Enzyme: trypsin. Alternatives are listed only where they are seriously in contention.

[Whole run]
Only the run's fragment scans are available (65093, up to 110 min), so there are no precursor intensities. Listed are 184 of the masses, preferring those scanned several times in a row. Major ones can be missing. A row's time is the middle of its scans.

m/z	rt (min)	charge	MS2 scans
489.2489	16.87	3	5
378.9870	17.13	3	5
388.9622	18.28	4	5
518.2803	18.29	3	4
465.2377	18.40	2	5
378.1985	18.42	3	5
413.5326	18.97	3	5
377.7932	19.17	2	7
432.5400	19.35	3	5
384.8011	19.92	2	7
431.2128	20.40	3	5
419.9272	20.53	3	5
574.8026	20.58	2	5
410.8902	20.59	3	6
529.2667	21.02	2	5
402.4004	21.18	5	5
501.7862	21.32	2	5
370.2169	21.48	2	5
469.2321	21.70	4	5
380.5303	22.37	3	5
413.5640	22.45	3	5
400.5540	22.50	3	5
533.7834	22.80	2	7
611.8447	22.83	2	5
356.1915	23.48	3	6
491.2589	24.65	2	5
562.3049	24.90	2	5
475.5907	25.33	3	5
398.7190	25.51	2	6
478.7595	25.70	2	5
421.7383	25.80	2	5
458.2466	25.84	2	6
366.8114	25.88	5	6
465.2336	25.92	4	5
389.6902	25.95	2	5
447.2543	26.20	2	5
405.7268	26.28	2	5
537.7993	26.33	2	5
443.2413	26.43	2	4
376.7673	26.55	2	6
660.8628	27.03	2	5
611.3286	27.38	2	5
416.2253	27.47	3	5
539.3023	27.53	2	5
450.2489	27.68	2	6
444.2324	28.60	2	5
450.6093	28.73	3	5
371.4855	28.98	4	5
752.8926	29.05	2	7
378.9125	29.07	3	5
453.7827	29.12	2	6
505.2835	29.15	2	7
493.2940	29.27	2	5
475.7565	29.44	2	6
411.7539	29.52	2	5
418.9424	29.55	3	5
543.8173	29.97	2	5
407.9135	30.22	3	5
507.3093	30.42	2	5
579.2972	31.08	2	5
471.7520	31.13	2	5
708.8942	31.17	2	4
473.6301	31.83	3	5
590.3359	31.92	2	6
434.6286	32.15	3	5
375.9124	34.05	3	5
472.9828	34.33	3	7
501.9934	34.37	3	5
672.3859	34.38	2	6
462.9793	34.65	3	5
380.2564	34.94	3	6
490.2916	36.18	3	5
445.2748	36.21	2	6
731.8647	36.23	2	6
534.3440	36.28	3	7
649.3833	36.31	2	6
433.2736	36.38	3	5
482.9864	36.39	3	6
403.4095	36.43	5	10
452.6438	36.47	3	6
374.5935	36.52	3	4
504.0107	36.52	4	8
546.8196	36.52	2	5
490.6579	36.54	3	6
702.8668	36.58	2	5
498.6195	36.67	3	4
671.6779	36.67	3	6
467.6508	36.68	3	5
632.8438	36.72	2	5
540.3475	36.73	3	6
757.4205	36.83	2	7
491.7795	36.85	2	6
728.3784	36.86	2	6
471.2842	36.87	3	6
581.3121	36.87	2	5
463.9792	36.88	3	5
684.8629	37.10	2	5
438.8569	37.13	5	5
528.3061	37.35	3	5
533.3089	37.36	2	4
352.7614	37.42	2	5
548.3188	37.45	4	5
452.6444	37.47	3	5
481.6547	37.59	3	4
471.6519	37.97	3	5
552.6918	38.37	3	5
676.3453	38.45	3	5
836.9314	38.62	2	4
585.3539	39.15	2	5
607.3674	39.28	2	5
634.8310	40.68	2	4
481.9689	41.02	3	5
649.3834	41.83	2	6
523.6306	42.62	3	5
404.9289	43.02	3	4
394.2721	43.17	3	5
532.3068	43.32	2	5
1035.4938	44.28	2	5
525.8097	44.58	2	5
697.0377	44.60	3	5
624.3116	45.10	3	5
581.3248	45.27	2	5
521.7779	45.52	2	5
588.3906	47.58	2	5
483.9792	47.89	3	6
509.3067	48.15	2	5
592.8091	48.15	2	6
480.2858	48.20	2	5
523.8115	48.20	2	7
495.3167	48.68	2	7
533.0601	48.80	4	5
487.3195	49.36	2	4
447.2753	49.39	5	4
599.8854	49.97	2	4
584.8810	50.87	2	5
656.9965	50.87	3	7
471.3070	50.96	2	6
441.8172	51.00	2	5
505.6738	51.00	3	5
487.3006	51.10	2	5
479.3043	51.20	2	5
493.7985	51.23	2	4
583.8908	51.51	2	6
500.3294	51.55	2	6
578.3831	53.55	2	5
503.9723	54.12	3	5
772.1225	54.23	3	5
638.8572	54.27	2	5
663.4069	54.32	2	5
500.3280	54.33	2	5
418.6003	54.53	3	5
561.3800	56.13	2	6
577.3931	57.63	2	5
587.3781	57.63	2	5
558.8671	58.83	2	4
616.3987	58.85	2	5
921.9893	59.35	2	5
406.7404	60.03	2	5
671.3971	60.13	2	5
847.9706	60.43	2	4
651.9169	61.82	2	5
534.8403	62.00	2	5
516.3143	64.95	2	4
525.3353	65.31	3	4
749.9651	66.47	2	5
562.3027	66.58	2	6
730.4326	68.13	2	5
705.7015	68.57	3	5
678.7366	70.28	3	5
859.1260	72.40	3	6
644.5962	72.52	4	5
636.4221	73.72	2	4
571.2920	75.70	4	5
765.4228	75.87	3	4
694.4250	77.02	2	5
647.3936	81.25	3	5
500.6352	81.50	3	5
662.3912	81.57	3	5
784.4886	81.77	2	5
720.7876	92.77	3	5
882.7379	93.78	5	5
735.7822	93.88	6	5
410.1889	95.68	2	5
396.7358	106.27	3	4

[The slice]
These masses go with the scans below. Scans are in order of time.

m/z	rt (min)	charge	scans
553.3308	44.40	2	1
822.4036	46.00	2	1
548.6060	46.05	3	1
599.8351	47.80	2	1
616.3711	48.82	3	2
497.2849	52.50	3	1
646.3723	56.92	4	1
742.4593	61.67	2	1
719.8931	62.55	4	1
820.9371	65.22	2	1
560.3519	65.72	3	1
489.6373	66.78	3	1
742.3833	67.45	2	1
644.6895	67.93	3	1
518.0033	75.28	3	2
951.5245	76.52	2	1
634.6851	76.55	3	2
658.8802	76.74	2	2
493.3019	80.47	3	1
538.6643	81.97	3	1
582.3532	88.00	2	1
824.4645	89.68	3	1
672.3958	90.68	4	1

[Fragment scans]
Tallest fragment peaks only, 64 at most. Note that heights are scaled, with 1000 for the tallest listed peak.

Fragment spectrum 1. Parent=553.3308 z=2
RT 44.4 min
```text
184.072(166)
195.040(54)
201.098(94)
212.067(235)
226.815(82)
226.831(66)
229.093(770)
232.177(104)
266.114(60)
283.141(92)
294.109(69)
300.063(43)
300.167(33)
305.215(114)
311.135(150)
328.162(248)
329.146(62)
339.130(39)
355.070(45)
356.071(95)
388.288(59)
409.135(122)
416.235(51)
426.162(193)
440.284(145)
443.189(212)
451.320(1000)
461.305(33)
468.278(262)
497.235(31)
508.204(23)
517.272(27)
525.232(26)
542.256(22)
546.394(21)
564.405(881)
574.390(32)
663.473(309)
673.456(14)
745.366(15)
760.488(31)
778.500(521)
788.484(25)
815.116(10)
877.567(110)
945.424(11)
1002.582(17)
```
Best match: NNVDVIK[+304.2071]
Reliability: very high
Alternatives: none close
Peak annotations:
| m/z | ion |
|---|---|
| 201.10 | a2+ |
| 212.07 | b2-NH3+ |
| 229.09 | b2+ |
| 300.17 | a3+ |
| 305.22 | whole tag |
| 311.14 | b3-NH3+ |
| 328.16 | b3+ |
| 329.15 | internal-NVD |
| 426.16 | b4-NH3+ |
| 443.19 | b4+ |
| 451.32 | y1+ |
| 525.23 | b5-NH3+ |
| 542.26 | b5+ |
| 546.39 | y2-H2O+ |
| 564.41 | y2+ |
| 663.47 | y3+ |
| 760.49 | y4-H2O+ |
| 778.50 | y4+ |
| 877.57 | y5+ |

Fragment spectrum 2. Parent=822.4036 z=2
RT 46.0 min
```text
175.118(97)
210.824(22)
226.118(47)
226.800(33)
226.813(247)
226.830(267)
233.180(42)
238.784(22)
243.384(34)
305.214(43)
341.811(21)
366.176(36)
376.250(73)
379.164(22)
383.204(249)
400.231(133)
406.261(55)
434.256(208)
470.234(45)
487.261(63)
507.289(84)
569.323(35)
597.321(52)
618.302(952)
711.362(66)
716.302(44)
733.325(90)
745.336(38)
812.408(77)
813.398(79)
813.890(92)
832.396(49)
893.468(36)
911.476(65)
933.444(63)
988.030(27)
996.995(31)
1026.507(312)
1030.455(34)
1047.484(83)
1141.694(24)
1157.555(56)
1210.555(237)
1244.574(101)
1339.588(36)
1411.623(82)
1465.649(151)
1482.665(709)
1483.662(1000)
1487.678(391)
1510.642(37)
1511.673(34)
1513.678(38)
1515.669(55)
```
Best match: [+304.2071]-EYNTVDMSPQR
Reliability: very high
Alternatives: none close
Peak annotations:
| m/z | ion |
|---|---|
| 175.12 | y1+ |
| 226.12 | internal-PQ |
| 305.21 | whole tag |
| 379.16 | internal-YNT |
| 383.20 | y3-NH3+ |
| 400.23 | y3+ |
| 406.26 | a1+ |
| 434.26 | b1+ |
| 470.23 | y4-NH3+ |
| 487.26 | y4+ |
| 569.32 | a2+ |
| 597.32 | b2+ |
| 618.30 | y5+ |
| 711.36 | b3+ |
| 716.30 | y6-NH3+ |
| 733.33 | y6+ |
| 812.41 | b4+ |
| 813.40 | precursor-H2O++ |
| 813.89 | precursor-NH3++ |
| 832.40 | y7+ |
| 893.47 | b5-H2O+ |
| 911.48 | b5+ |
| 933.44 | y8+ |
| 1026.51 | b6+ |
| 1030.46 | y9-NH3+ |
| 1047.48 | y9+ |
| 1157.56 | b7+ |
| 1210.56 | y10+ |
| 1244.57 | b8+ |

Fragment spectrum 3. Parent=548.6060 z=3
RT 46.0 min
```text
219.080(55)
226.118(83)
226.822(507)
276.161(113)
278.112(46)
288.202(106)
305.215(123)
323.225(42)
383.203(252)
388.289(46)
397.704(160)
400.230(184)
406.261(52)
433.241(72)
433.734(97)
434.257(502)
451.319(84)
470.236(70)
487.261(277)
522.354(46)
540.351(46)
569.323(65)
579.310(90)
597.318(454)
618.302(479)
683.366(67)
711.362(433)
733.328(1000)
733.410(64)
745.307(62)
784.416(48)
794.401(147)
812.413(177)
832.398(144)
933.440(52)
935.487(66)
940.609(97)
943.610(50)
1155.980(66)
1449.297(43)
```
Same neutral mass as scan 2, in a different charge state and at about the same time. Recurring here: scan 2's b3+, b4+, y3+, y4+, y5+, y6+, y7+ and y8+.
Best match: [+304.2071]-EYNTVDMSPQR
Reliability: very high
Alternatives: none close
Peak annotations:
| m/z | ion |
|---|---|
| 219.08 | internal-MS |
| 226.12 | internal-PQ |
| 278.11 | internal-YN |
| 305.22 | whole tag |
| 383.20 | y3-NH3+ |
| 400.23 | y3+ |
| 406.26 | a1+ |
| 434.26 | b1+ |
| 470.24 | y4-NH3+ |
| 487.26 | y4+ |
| 569.32 | a2+ |
| 579.31 | b2-H2O+ |
| 597.32 | b2+ |
| 618.30 | y5+ |
| 683.37 | a3+ |
| 711.36 | b3+ |
| 733.33 | y6+ |
| 784.42 | a4+ |
| 794.40 | b4-H2O+ |
| 812.41 | b4+ |
| 832.40 | y7+ |
| 933.44 | y8+ |

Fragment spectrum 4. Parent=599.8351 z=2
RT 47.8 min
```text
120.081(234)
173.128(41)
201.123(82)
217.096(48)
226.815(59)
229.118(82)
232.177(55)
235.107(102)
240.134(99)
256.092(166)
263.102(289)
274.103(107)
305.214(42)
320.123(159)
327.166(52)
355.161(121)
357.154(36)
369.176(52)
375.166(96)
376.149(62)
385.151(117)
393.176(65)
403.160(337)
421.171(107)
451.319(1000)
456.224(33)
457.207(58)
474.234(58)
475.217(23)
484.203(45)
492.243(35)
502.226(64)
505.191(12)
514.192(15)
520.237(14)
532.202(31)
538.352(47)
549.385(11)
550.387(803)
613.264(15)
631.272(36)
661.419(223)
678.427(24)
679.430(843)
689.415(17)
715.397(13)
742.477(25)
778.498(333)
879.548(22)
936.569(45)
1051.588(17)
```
Best match: FDGTVEVK[+304.2071]
Reliability: very high
Alternatives: none close
Peak annotations:
| m/z | ion |
|---|---|
| 120.08 | immonium F |
| 173.13 | internal-TV-CO |
| 201.12 | internal-TV |
| 229.12 | internal-VE |
| 235.11 | a2+ |
| 256.09 | internal-DGT-H2O |
| 263.10 | b2+ |
| 274.10 | internal-DGT |
| 305.21 | whole tag |
| 320.12 | b3+ |
| 393.18 | a4+ |
| 403.16 | b4-H2O+ |
| 421.17 | b4+ |
| 451.32 | y1+ |
| 492.24 | a5+ |
| 502.23 | b5-H2O+ |
| 520.24 | b5+ |
| 550.39 | y2+ |
| 631.27 | b6-H2O+ |
| 661.42 | y3-H2O+ |
| 679.43 | y3+ |
| 778.50 | y4+ |
| 879.55 | y5+ |
| 936.57 | y6+ |
| 1051.59 | y7+ |

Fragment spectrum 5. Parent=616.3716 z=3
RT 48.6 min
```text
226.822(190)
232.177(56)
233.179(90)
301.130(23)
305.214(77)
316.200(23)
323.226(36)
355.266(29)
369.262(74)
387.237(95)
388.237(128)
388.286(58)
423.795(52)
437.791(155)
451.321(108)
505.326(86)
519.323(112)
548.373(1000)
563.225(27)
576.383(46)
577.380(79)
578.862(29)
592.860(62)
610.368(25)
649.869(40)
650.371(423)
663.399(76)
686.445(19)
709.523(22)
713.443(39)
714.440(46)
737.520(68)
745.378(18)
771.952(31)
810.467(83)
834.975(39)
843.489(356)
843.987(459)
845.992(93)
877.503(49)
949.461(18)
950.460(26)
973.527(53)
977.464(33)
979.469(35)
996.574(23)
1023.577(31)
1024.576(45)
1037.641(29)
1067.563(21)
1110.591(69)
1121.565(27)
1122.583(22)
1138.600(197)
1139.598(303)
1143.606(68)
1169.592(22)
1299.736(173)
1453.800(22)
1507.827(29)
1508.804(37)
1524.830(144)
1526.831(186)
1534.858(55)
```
Best match: [+304.2071]-K[+304.2071]HYFDPK[+304.2071]
Reliability: very high
Alternatives: none close
Peak annotations:
| m/z | ion |
|---|---|
| 301.13 | internal-HY |
| 305.21 | whole tag |
| 369.26 | b1++ |
| 437.79 | b2++ |
| 451.32 | y1+ |
| 519.32 | b3++ |
| 548.37 | y2+ |
| 563.23 | internal-HYFD |
| 592.86 | b4++ |
| 610.37 | precursor-H2O+++ |
| 650.37 | b5++ |
| 663.40 | y3+ |
| 709.52 | a1+ |
| 737.52 | b1+ |
| 810.47 | y4+ |
| 973.53 | y5+ |
| 1037.64 | b3+ |
| 1110.59 | y6+ |
| 1299.74 | b5+ |

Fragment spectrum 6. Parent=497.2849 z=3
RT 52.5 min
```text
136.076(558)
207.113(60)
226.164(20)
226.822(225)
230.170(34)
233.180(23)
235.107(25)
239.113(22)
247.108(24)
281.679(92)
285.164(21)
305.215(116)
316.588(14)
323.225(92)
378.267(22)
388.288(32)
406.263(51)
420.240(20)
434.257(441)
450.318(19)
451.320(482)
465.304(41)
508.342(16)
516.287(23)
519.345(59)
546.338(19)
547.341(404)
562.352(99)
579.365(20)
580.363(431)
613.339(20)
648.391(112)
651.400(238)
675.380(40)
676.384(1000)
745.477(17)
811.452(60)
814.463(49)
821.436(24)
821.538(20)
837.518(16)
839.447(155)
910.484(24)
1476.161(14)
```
Best match: [+304.2071]-EIEYAEK[+304.2071]
Reliability: very high
Alternatives: none close
Peak annotations:
| m/z | ion |
|---|---|
| 136.08 | immonium Y |
| 207.11 | internal-YA-CO |
| 226.16 | y1++ |
| 235.11 | internal-YA |
| 281.68 | y2-H2O++ |
| 305.22 | whole tag |
| 406.26 | a1+ |
| 434.26 | b1+ |
| 451.32 | y1+ |
| 519.35 | a2+ |
| 547.34 | b2+ |
| 562.35 | y2-H2O+ |
| 580.36 | y2+ |
| 648.39 | a3+ |
| 651.40 | y3+ |
| 676.38 | b3+ |
| 811.45 | a4+ |
| 814.46 | y4+ |
| 821.44 | b4-H2O+ |
| 839.45 | b4+ |
| 910.48 | b5+ |

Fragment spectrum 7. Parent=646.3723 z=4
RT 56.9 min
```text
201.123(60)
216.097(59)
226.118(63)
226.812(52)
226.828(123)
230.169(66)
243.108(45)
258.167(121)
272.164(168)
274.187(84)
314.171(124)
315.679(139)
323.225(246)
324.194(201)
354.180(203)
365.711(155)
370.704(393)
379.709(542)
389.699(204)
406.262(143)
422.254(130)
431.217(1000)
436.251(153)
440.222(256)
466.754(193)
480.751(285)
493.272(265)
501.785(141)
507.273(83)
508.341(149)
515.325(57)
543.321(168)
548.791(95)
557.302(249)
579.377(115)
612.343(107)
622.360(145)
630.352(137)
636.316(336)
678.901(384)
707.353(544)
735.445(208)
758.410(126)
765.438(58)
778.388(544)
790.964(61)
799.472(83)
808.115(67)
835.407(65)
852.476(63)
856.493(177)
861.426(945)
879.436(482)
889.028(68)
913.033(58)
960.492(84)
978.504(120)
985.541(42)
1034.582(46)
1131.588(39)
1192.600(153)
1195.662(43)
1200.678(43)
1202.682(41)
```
Best match: none found

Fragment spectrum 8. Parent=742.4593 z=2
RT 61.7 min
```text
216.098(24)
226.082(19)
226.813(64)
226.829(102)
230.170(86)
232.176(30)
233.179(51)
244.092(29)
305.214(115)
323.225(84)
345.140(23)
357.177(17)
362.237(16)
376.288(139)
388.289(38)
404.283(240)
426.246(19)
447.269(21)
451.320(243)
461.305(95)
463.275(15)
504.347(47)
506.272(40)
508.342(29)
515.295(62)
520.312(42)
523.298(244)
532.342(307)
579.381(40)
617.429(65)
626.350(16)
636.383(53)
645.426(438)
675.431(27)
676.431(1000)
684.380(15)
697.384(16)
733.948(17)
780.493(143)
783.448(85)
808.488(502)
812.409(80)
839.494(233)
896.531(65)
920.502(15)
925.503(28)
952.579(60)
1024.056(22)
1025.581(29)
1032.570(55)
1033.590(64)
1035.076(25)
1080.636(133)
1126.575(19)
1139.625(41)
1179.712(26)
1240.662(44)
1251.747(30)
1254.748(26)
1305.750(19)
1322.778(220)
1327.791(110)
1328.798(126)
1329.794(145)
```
Best match: [+304.2071]-VGALYPQK[+304.2071]
Reliability: very high
Alternatives: none close
Peak annotations:
| m/z | ion |
|---|---|
| 305.21 | whole tag |
| 376.29 | a1+ |
| 404.28 | b1+ |
| 451.32 | y1+ |
| 461.31 | b2+ |
| 504.35 | a3+ |
| 532.34 | b3+ |
| 579.38 | y2+ |
| 617.43 | a4+ |
| 645.43 | b4+ |
| 676.43 | y3+ |
| 733.95 | precursor-NH3++ |
| 780.49 | a5+ |
| 808.49 | b5+ |
| 839.49 | y4+ |
| 952.58 | y5+ |
| 1080.64 | y7+ |

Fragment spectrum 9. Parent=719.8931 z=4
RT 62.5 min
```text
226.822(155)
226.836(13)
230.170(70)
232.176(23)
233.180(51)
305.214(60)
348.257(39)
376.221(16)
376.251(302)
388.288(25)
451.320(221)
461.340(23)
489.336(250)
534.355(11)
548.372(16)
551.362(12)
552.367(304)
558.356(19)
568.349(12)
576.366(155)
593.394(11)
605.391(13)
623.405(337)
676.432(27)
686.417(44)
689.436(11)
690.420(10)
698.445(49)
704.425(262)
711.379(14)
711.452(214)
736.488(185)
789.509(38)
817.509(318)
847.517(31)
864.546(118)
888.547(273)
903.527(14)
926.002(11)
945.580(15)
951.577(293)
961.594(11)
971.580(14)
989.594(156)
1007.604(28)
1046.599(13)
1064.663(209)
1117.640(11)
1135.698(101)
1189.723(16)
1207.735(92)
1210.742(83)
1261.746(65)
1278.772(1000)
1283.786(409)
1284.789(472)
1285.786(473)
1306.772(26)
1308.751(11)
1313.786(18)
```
Best match: no confident match
A peptide near this m/z would explain some peaks: [+304.2071]-ALSQLATK[+304.2071] (2+), giving y1+ 451.32, b2+ 489.34, y2+ 552.37, b3+ 576.37, y3+ 623.41, b4+ 704.43, y4+ 736.49, b5+ 817.51, y5+ 864.55, b6+ 888.55, y6+ 951.58, b7+ 989.59, y7+ 1064.66

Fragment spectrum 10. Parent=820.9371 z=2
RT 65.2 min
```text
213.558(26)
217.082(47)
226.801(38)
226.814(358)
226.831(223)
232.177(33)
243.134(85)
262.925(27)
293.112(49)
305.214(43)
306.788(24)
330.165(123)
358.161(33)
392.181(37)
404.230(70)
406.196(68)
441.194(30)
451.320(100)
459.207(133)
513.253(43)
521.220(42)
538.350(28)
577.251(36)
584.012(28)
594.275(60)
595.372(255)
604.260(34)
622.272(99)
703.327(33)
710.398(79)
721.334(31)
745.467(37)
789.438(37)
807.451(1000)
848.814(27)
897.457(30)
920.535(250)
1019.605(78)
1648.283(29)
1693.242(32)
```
Best match: TDLEYVLPDGSK[+304.2071]
Reliability: very high
Alternatives: none close
Peak annotations:
| m/z | ion |
|---|---|
| 217.08 | b2+ |
| 243.13 | internal-LE |
| 293.11 | internal-EY |
| 305.21 | whole tag |
| 330.17 | b3+ |
| 358.16 | internal-DLE |
| 392.18 | internal-EYV |
| 406.20 | internal-LEY |
| 441.19 | b4-H2O+ |
| 451.32 | y1+ |
| 459.21 | b4+ |
| 521.22 | internal-DLEY |
| 538.35 | y2+ |
| 594.28 | a5+ |
| 595.37 | y3+ |
| 604.26 | b5-H2O+ |
| 622.27 | b5+ |
| 703.33 | b6-H2O+ |
| 710.40 | y4+ |
| 721.33 | b6+ |
| 789.44 | y5-H2O+ |
| 807.45 | y5+ |
| 920.54 | y6+ |
| 1019.61 | y7+ |

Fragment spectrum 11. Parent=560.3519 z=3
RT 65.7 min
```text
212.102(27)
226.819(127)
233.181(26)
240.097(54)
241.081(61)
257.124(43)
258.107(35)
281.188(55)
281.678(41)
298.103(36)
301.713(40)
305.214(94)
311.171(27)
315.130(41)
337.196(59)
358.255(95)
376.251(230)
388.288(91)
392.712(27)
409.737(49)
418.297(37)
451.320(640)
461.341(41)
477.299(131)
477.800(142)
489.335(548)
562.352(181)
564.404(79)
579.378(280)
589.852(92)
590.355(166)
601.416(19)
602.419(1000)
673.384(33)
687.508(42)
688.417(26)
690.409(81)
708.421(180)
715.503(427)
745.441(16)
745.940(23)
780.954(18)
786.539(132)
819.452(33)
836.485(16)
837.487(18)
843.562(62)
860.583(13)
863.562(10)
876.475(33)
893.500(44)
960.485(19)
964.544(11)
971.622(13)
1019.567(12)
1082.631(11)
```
Best match: [+304.2071]-AILLAGQEQK[+304.2071]
Reliability: very high
Alternatives: none close
Peak annotations:
| m/z | ion |
|---|---|
| 240.10 | internal-QE-H2O |
| 257.12 | internal-AGQ |
| 258.11 | internal-QE |
| 281.68 | y2-NH3++ |
| 305.21 | whole tag |
| 315.13 | internal-GQE |
| 376.25 | b1+ |
| 409.74 | y4-H2O++ |
| 451.32 | y1+ |
| 461.34 | a2+ |
| 489.34 | b2+ |
| 562.35 | y2-NH3+ |
| 579.38 | y2+ |
| 602.42 | b3+ |
| 687.51 | a4+ |
| 690.41 | y3-H2O+ |
| 708.42 | y3+ |
| 715.50 | b4+ |
| 786.54 | b5+ |
| 819.45 | y4-NH3+ |
| 836.49 | y4+ |
| 843.56 | b6+ |
| 876.48 | y5-NH3+ |
| 893.50 | y5+ |
| 964.54 | y6+ |
| 971.62 | b7+ |

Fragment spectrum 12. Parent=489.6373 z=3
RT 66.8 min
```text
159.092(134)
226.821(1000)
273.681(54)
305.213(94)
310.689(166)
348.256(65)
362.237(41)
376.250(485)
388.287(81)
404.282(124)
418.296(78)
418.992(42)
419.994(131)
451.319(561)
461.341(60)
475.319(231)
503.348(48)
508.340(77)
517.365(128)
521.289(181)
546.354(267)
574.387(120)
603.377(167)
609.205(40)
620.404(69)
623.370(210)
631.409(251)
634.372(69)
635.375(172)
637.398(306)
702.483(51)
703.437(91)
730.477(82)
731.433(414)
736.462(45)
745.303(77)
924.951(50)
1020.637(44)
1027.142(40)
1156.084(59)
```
Best match: [+304.2071]-GLAGQVWK[+304.2071]
Reliability: very high
Alternatives: none close
Peak annotations:
| m/z | ion |
|---|---|
| 159.09 | immonium W |
| 305.21 | whole tag |
| 310.69 | y2-NH3++ |
| 362.24 | b1+ |
| 451.32 | y1+ |
| 475.32 | b2+ |
| 546.35 | b3+ |
| 603.38 | b4+ |
| 637.40 | y2+ |
| 703.44 | a5+ |
| 731.43 | b5+ |
| 736.46 | y3+ |

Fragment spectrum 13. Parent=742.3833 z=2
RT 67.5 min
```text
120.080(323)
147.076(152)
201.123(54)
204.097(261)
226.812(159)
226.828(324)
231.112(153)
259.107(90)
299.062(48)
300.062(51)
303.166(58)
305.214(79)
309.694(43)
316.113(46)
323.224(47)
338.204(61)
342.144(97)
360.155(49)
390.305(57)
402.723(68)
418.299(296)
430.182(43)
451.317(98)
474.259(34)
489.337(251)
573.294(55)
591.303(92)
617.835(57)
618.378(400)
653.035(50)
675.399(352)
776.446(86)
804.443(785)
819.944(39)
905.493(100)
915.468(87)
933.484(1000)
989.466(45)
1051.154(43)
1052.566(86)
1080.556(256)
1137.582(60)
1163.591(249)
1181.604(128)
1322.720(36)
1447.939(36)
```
Best match: [+304.2071]-LAEGEEFTVGQ
Reliability: very high
Alternatives: none close
Peak annotations:
| m/z | ion |
|---|---|
| 120.08 | immonium F |
| 147.08 | y1+ |
| 201.12 | internal-TV |
| 204.10 | y2+ |
| 303.17 | y3+ |
| 305.21 | whole tag |
| 316.11 | internal-EGE |
| 390.31 | a1+ |
| 418.30 | b1+ |
| 489.34 | b2+ |
| 618.38 | b3+ |
| 675.40 | b4+ |
| 776.45 | a5+ |
| 804.44 | b5+ |
| 905.49 | a6+ |
| 915.47 | b6-H2O+ |
| 933.48 | b6+ |
| 1080.56 | b7+ |
| 1163.59 | b8-H2O+ |
| 1181.60 | b8+ |

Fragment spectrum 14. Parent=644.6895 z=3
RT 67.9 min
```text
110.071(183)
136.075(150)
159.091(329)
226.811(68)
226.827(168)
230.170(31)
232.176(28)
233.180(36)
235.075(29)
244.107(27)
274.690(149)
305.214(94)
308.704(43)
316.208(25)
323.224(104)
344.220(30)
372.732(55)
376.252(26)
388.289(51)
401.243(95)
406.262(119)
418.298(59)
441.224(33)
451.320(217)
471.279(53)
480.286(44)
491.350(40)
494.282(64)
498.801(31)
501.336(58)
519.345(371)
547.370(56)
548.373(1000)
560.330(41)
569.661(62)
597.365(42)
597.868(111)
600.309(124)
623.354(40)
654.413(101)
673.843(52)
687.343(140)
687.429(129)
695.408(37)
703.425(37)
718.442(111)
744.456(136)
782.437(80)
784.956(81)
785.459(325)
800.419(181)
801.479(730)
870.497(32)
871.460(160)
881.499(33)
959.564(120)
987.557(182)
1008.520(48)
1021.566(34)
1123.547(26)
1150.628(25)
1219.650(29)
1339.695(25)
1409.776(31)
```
Best match: [+304.2071]-TLPAGGWYSM[+15.9949]PK[+304.2071]
Reliability: very high
Alternatives: none close
Peak annotations:
| m/z | ion |
|---|---|
| 136.08 | immonium Y |
| 159.09 | immonium W |
| 235.08 | internal-SM[+15.9949] |
| 244.11 | internal-GW |
| 274.69 | y2++ |
| 305.21 | whole tag |
| 406.26 | b1+ |
| 451.32 | y1+ |
| 491.35 | a2+ |
| 501.34 | b2-H2O+ |
| 519.35 | b2+ |
| 548.37 | y2+ |
| 623.35 | precursor-CH4SO+++ |
| 687.43 | b4+ |
| 695.41 | y3+ |
| 718.44 | y4-CH4SO+ |
| 744.46 | b5+ |
| 782.44 | y4+ |
| 801.48 | b6+ |
| 881.50 | y5-CH4SO+ |
| 959.56 | a7+ |
| 987.56 | b7+ |
| 1150.63 | b8+ |
| 1219.65 | b9-H2O+ |

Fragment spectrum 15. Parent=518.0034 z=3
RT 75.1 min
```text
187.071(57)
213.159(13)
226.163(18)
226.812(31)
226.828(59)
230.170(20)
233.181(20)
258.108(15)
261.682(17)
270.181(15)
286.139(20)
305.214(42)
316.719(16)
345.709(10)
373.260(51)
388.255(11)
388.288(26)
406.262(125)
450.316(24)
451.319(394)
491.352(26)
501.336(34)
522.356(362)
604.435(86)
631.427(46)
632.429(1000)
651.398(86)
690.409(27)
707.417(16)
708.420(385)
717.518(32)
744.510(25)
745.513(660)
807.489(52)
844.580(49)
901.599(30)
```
Best match: [+304.2071]-TLILVGEAK[+304.2071]
Reliability: very high
Alternatives: none close
Peak annotations:
| m/z | ion |
|---|---|
| 187.07 | internal-GE |
| 213.16 | internal-LV |
| 226.16 | y1++ |
| 258.11 | internal-GEA |
| 261.68 | y2++ |
| 270.18 | internal-LVG |
| 286.14 | internal-VGE |
| 305.21 | whole tag |
| 345.71 | y4-H2O++ |
| 406.26 | b1+ |
| 451.32 | y1+ |
| 491.35 | a2+ |
| 501.34 | b2-H2O+ |
| 522.36 | y2+ |
| 604.44 | a3+ |
| 632.43 | b3+ |
| 651.40 | y3+ |
| 690.41 | y4-H2O+ |
| 708.42 | y4+ |
| 717.52 | a4+ |
| 745.51 | b4+ |
| 807.49 | y5+ |
| 844.58 | b5+ |
| 901.60 | b6+ |

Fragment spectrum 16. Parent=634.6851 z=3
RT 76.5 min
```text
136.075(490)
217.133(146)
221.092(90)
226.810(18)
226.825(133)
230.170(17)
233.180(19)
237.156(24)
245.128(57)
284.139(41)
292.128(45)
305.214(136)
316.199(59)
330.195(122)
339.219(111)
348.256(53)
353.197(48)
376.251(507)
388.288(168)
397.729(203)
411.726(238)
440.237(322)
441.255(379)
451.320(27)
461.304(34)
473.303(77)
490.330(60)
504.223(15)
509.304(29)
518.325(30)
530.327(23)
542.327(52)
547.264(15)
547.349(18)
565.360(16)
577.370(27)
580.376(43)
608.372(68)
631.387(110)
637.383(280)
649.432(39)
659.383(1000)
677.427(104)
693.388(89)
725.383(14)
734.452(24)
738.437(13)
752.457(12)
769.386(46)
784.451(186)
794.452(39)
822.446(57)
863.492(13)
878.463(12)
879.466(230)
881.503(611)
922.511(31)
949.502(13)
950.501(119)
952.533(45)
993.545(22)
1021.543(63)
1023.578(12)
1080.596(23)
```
Best match: [+304.2071]-APWYGAAPFK[+304.2071]GE
Reliability: very high
Alternatives: none close
Peak annotations:
| m/z | ion |
|---|---|
| 136.08 | immonium Y |
| 217.13 | internal-PF-CO |
| 221.09 | internal-YG |
| 245.13 | internal-PF |
| 284.14 | internal-PW |
| 292.13 | internal-YGA |
| 305.21 | whole tag |
| 348.26 | a1+ |
| 376.25 | b1+ |
| 441.26 | y5++ |
| 473.30 | b2+ |
| 490.33 | internal-K[+304.2071]G |
| 504.22 | internal-PWYG |
| 580.38 | internal-FK[+304.2071] |
| 631.39 | a3+ |
| 637.38 | y3+ |
| 659.38 | b3+ |
| 677.43 | internal-PFK[+304.2071] |
| 734.45 | internal-PFK[+304.2071]G |
| 784.45 | y4+ |
| 794.45 | a4+ |
| 822.45 | b4+ |
| 863.49 | y5-H2O+ |
| 879.47 | b5+ |
| 881.50 | y5+ |
| 922.51 | a6+ |
| 950.50 | b6+ |
| 952.53 | y6+ |
| 993.55 | a7+ |
| 1021.54 | b7+ |
| 1023.58 | y7+ |
| 1080.60 | y8+ |

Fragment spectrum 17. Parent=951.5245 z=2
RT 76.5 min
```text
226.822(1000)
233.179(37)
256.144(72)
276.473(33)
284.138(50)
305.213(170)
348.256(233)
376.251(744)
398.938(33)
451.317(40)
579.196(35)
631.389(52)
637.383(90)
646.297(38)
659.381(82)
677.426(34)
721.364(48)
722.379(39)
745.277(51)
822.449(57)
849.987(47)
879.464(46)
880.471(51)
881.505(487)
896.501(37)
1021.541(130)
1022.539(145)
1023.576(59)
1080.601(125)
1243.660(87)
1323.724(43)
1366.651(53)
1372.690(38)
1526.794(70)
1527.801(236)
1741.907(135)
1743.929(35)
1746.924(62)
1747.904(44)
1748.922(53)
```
The same neutral mass as scan 16, in a different charge state and at about the same time. The peaks in common include that scan's b3+, b4+, b5+, b7+, y3+, y5+, y7+ and y8+.
Best match: [+304.2071]-APWYGAAPFK[+304.2071]GE
Reliability: very high
Alternatives: none close
Peak annotations:
| m/z | ion |
|---|---|
| 256.14 | internal-PW-CO |
| 284.14 | internal-PW |
| 305.21 | whole tag |
| 348.26 | a1+ |
| 376.25 | b1+ |
| 631.39 | a3+ |
| 637.38 | y3+ |
| 646.30 | internal-PWYGAA |
| 659.38 | b3+ |
| 677.43 | internal-PFK[+304.2071] |
| 822.45 | b4+ |
| 879.46 | b5+ |
| 880.47 | b5+ isotope |
| 881.51 | y5+ |
| 1021.54 | b7+ |
| 1022.54 | b7+ isotope |
| 1023.58 | y7+ |
| 1080.60 | y8+ |
| 1243.66 | y9+ |
| 1526.79 | y11+ |

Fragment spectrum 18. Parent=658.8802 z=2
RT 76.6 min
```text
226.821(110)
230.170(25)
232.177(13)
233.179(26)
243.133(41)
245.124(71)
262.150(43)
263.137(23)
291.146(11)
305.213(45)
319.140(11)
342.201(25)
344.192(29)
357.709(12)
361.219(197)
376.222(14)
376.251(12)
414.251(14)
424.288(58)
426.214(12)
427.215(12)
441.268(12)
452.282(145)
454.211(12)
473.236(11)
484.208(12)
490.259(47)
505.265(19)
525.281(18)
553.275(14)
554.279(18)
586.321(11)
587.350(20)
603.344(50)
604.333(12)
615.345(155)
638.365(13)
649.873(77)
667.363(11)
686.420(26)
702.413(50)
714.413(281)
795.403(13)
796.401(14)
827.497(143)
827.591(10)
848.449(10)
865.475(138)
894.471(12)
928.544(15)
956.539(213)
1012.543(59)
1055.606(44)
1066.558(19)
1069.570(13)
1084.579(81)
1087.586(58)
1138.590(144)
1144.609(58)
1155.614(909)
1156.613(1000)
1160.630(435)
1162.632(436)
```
Best match: [+304.2071]-FYVLEVSR
Reliability: very high
Alternatives: none close
Peak annotations:
| m/z | ion |
|---|---|
| 245.12 | y2-NH3+ |
| 262.15 | y2+ |
| 305.21 | whole tag |
| 342.20 | internal-VLE |
| 344.19 | y3-NH3+ |
| 361.22 | y3+ |
| 376.22 | internal-YVL |
| 424.29 | a1+ |
| 441.27 | internal-VLEV |
| 452.28 | b1+ |
| 473.24 | y4-NH3+ |
| 490.26 | y4+ |
| 505.27 | internal-YVLE |
| 586.32 | y5-NH3+ |
| 587.35 | a2+ |
| 603.34 | y5+ |
| 615.35 | b2+ |
| 649.87 | precursor-H2O++ |
| 686.42 | a3+ |
| 702.41 | y6+ |
| 714.41 | b3+ |
| 827.50 | b4+ |
| 848.45 | y7-NH3+ |
| 865.48 | y7+ |
| 928.54 | a5+ |
| 956.54 | b5+ |
| 1055.61 | b6+ |

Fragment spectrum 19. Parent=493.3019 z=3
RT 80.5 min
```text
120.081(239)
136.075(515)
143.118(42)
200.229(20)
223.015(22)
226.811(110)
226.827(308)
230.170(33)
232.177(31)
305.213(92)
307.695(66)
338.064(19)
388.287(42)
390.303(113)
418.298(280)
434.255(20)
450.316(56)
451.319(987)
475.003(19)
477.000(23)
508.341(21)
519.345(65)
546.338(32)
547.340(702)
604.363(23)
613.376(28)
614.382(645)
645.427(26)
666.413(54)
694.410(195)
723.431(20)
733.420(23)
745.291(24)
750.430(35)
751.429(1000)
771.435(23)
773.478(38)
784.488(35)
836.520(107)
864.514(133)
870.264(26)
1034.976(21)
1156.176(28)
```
Best match: [+304.2071]-LEFGLYK[+304.2071]
Reliability: very high
Alternatives: none close
Peak annotations:
| m/z | ion |
|---|---|
| 120.08 | immonium F |
| 136.08 | immonium Y |
| 305.21 | whole tag |
| 307.70 | y2++ |
| 390.30 | a1+ |
| 418.30 | b1+ |
| 451.32 | y1+ |
| 519.35 | a2+ |
| 547.34 | b2+ |
| 614.38 | y2+ |
| 666.41 | a3+ |
| 694.41 | b3+ |
| 723.43 | a4+ |
| 733.42 | b4-H2O+ |
| 751.43 | b4+ |
| 784.49 | y4+ |
| 836.52 | a5+ |
| 864.51 | b5+ |

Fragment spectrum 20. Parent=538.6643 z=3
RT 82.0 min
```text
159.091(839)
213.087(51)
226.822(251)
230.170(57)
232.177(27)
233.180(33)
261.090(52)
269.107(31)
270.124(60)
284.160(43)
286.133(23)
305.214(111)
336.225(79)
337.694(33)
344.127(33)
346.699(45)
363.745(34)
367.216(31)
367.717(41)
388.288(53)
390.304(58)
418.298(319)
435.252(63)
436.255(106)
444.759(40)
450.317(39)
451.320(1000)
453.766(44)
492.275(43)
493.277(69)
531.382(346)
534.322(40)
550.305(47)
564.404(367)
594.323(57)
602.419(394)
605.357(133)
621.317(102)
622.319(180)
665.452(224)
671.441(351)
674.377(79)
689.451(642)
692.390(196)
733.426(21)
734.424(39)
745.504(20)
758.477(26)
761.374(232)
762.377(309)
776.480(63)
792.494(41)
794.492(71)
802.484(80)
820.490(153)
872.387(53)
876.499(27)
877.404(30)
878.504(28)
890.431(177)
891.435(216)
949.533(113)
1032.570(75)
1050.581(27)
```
Best match: [+304.2071]-LIASMETLK[+304.2071]
Reliability: very high
Alternatives: none close
Peak annotations:
| m/z | ion |
|---|---|
| 261.09 | internal-ME |
| 305.21 | whole tag |
| 390.30 | a1+ |
| 418.30 | b1+ |
| 451.32 | y1+ |
| 531.38 | b2+ |
| 564.40 | y2+ |
| 602.42 | b3+ |
| 665.45 | y3+ |
| 671.44 | b4-H2O+ |
| 689.45 | b4+ |
| 776.48 | y4-H2O+ |
| 792.49 | a5+ |
| 794.49 | y4+ |
| 802.48 | b5-H2O+ |
| 820.49 | b5+ |
| 949.53 | b6+ |
| 1032.57 | b7-H2O+ |
| 1050.58 | b7+ |

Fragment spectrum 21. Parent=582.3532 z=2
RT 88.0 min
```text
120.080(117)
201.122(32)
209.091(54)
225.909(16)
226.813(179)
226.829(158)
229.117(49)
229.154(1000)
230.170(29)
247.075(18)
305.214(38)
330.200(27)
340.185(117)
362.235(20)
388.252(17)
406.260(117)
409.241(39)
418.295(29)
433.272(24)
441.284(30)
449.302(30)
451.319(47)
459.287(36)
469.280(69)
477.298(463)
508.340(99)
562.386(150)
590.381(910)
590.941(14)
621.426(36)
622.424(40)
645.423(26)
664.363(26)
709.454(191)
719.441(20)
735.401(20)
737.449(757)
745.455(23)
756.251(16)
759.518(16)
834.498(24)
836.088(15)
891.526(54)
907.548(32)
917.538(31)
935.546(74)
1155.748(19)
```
Best match: [+304.2071]-TALFPTPL
Reliability: very high
Alternatives: none close
Peak annotations:
| m/z | ion |
|---|---|
| 120.08 | immonium F |
| 229.15 | y2+ |
| 305.21 | whole tag |
| 330.20 | y3+ |
| 406.26 | b1+ |
| 409.24 | y4-H2O+ |
| 449.30 | a2+ |
| 459.29 | b2-H2O+ |
| 477.30 | b2+ |
| 562.39 | a3+ |
| 590.38 | b3+ |
| 709.45 | a4+ |
| 719.44 | b4-H2O+ |
| 737.45 | b4+ |
| 834.50 | b5+ |
| 907.55 | a6+ |
| 917.54 | b6-H2O+ |
| 935.55 | b6+ |

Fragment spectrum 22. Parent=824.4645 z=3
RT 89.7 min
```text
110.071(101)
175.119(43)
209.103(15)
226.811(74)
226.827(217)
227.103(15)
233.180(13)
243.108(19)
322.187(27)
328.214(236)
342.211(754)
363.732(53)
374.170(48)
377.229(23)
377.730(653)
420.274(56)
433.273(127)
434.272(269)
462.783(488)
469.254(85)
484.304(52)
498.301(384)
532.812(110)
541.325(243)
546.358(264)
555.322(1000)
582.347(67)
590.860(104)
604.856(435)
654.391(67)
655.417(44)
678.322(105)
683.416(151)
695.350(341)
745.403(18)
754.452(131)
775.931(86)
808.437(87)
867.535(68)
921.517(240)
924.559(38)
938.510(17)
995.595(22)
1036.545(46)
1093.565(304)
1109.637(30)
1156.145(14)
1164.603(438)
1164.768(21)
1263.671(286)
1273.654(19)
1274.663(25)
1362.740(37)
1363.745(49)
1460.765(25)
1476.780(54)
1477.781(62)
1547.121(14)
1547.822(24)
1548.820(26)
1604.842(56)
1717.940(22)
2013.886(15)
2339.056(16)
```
Best match: [+304.2071]-QLHALGANVVAGDLIPEFFR
Reliability: very high
Alternatives: none close
Peak annotations:
| m/z | ion |
|---|---|
| 110.07 | immonium H |
| 175.12 | y1+ |
| 209.10 | internal-HA |
| 227.10 | internal-PE |
| 243.11 | internal-GAN |
| 322.19 | y2+ |
| 342.21 | b3++ |
| 374.17 | internal-PEF |
| 377.73 | b4++ |
| 433.27 | b1+ |
| 434.27 | b5++ |
| 462.78 | b6++ |
| 469.25 | y3+ |
| 498.30 | b7++ |
| 546.36 | b2+ |
| 555.32 | b8++ |
| 604.86 | b9++ |
| 654.39 | b10++ |
| 655.42 | a3+ |
| 678.32 | y5-NH3+ |
| 683.42 | b3+ |
| 695.35 | y5+ |
| 754.45 | b4+ |
| 775.93 | b13++ |
| 808.44 | y6+ |
| 867.54 | b5+ |
| 921.52 | y7+ |
| 924.56 | b6+ |
| 995.60 | b7+ |
| 1036.55 | y8+ |
| 1093.57 | y9+ |
| 1109.64 | b8+ |
| 1164.60 | y10+ |
| 1263.67 | y11+ |
| 1362.74 | y12+ |
| 1363.75 | y12+ isotope |
| 1476.78 | y13+ |
| 1477.78 | y13+ isotope |
| 1547.82 | y14+ |
| 1548.82 | y14+ isotope |
| 1604.84 | y15+ |
| 1717.94 | y16+ |

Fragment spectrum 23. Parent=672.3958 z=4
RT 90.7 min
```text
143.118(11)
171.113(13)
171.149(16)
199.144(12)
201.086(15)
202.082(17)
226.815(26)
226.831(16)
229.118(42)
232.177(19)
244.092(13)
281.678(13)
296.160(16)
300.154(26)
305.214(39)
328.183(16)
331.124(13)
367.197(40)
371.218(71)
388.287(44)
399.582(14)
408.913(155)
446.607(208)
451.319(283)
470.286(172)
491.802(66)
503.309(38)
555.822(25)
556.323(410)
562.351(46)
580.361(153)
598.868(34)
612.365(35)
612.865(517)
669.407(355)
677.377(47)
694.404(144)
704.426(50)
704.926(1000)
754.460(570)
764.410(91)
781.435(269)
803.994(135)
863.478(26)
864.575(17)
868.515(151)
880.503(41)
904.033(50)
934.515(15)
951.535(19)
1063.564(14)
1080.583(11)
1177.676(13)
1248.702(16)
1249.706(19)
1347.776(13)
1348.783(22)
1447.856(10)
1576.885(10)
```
Best match: [+304.2071]-MNK[+304.2071]EILAVVEAVSNEK[+304.2071]
Reliability: very high
Alternatives: none close
Peak annotations:
| m/z | ion |
|---|---|
| 143.12 | internal-AV-CO |
| 171.11 | internal-AV |
| 171.15 | internal-VV-CO |
| 199.14 | internal-VV |
| 201.09 | internal-EA |
| 202.08 | internal-SN |
| 229.12 | internal-VE |
| 244.09 | internal-NE |
| 281.68 | y2-H2O++ |
| 300.15 | internal-VEA |
| 305.21 | whole tag |
| 328.18 | internal-VVE |
| 331.12 | internal-SNE |
| 451.32 | y1+ |
| 491.80 | b3++ |
| 556.32 | b4++ |
| 562.35 | y2-H2O+ |
| 580.36 | y2+ |
| 612.87 | b5++ |
| 669.41 | b6++ |
| 677.38 | y3-NH3+ |
| 694.40 | y3+ |
| 704.93 | b7++ |
| 754.46 | b8++ |
| 764.41 | y4-NH3+ |
| 781.44 | y4+ |
| 803.99 | b9++ |
| 863.48 | y5-NH3+ |
| 868.52 | b10++ |
| 880.50 | y5+ |
| 904.03 | b11++ |
| 934.52 | y6-NH3+ |
| 951.54 | y6+ |
| 1063.56 | y7-NH3+ |
| 1080.58 | y7+ |

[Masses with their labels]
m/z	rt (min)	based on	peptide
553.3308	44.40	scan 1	NNVDVIK[+304.2071]
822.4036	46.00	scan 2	[+304.2071]-EYNTVDMSPQR
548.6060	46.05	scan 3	[+304.2071]-EYNTVDMSPQR
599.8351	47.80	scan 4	FDGTVEVK[+304.2071]
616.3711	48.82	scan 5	[+304.2071]-K[+304.2071]HYFDPK[+304.2071]
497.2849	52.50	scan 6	[+304.2071]-EIEYAEK[+304.2071]
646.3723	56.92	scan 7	unknown
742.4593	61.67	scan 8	[+304.2071]-VGALYPQK[+304.2071]
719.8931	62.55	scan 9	unknown
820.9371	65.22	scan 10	TDLEYVLPDGSK[+304.2071]
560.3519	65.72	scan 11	[+304.2071]-AILLAGQEQK[+304.2071]
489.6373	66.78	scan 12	[+304.2071]-GLAGQVWK[+304.2071]
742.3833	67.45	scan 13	[+304.2071]-LAEGEEFTVGQ
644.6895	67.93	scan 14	[+304.2071]-TLPAGGWYSM[+15.9949]PK[+304.2071]
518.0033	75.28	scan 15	[+304.2071]-TLILVGEAK[+304.2071]
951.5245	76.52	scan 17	[+304.2071]-APWYGAAPFK[+304.2071]GE
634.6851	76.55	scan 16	[+304.2071]-APWYGAAPFK[+304.2071]GE
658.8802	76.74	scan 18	[+304.2071]-FYVLEVSR
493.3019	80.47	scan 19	[+304.2071]-LEFGLYK[+304.2071]
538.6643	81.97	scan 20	[+304.2071]-LIASMETLK[+304.2071]
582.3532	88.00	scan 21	[+304.2071]-TALFPTPL
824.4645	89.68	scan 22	[+304.2071]-QLHALGANVVAGDLIPEFFR
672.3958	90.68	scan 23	[+304.2071]-MNK[+304.2071]EILAVVEAVSNEK[+304.2071]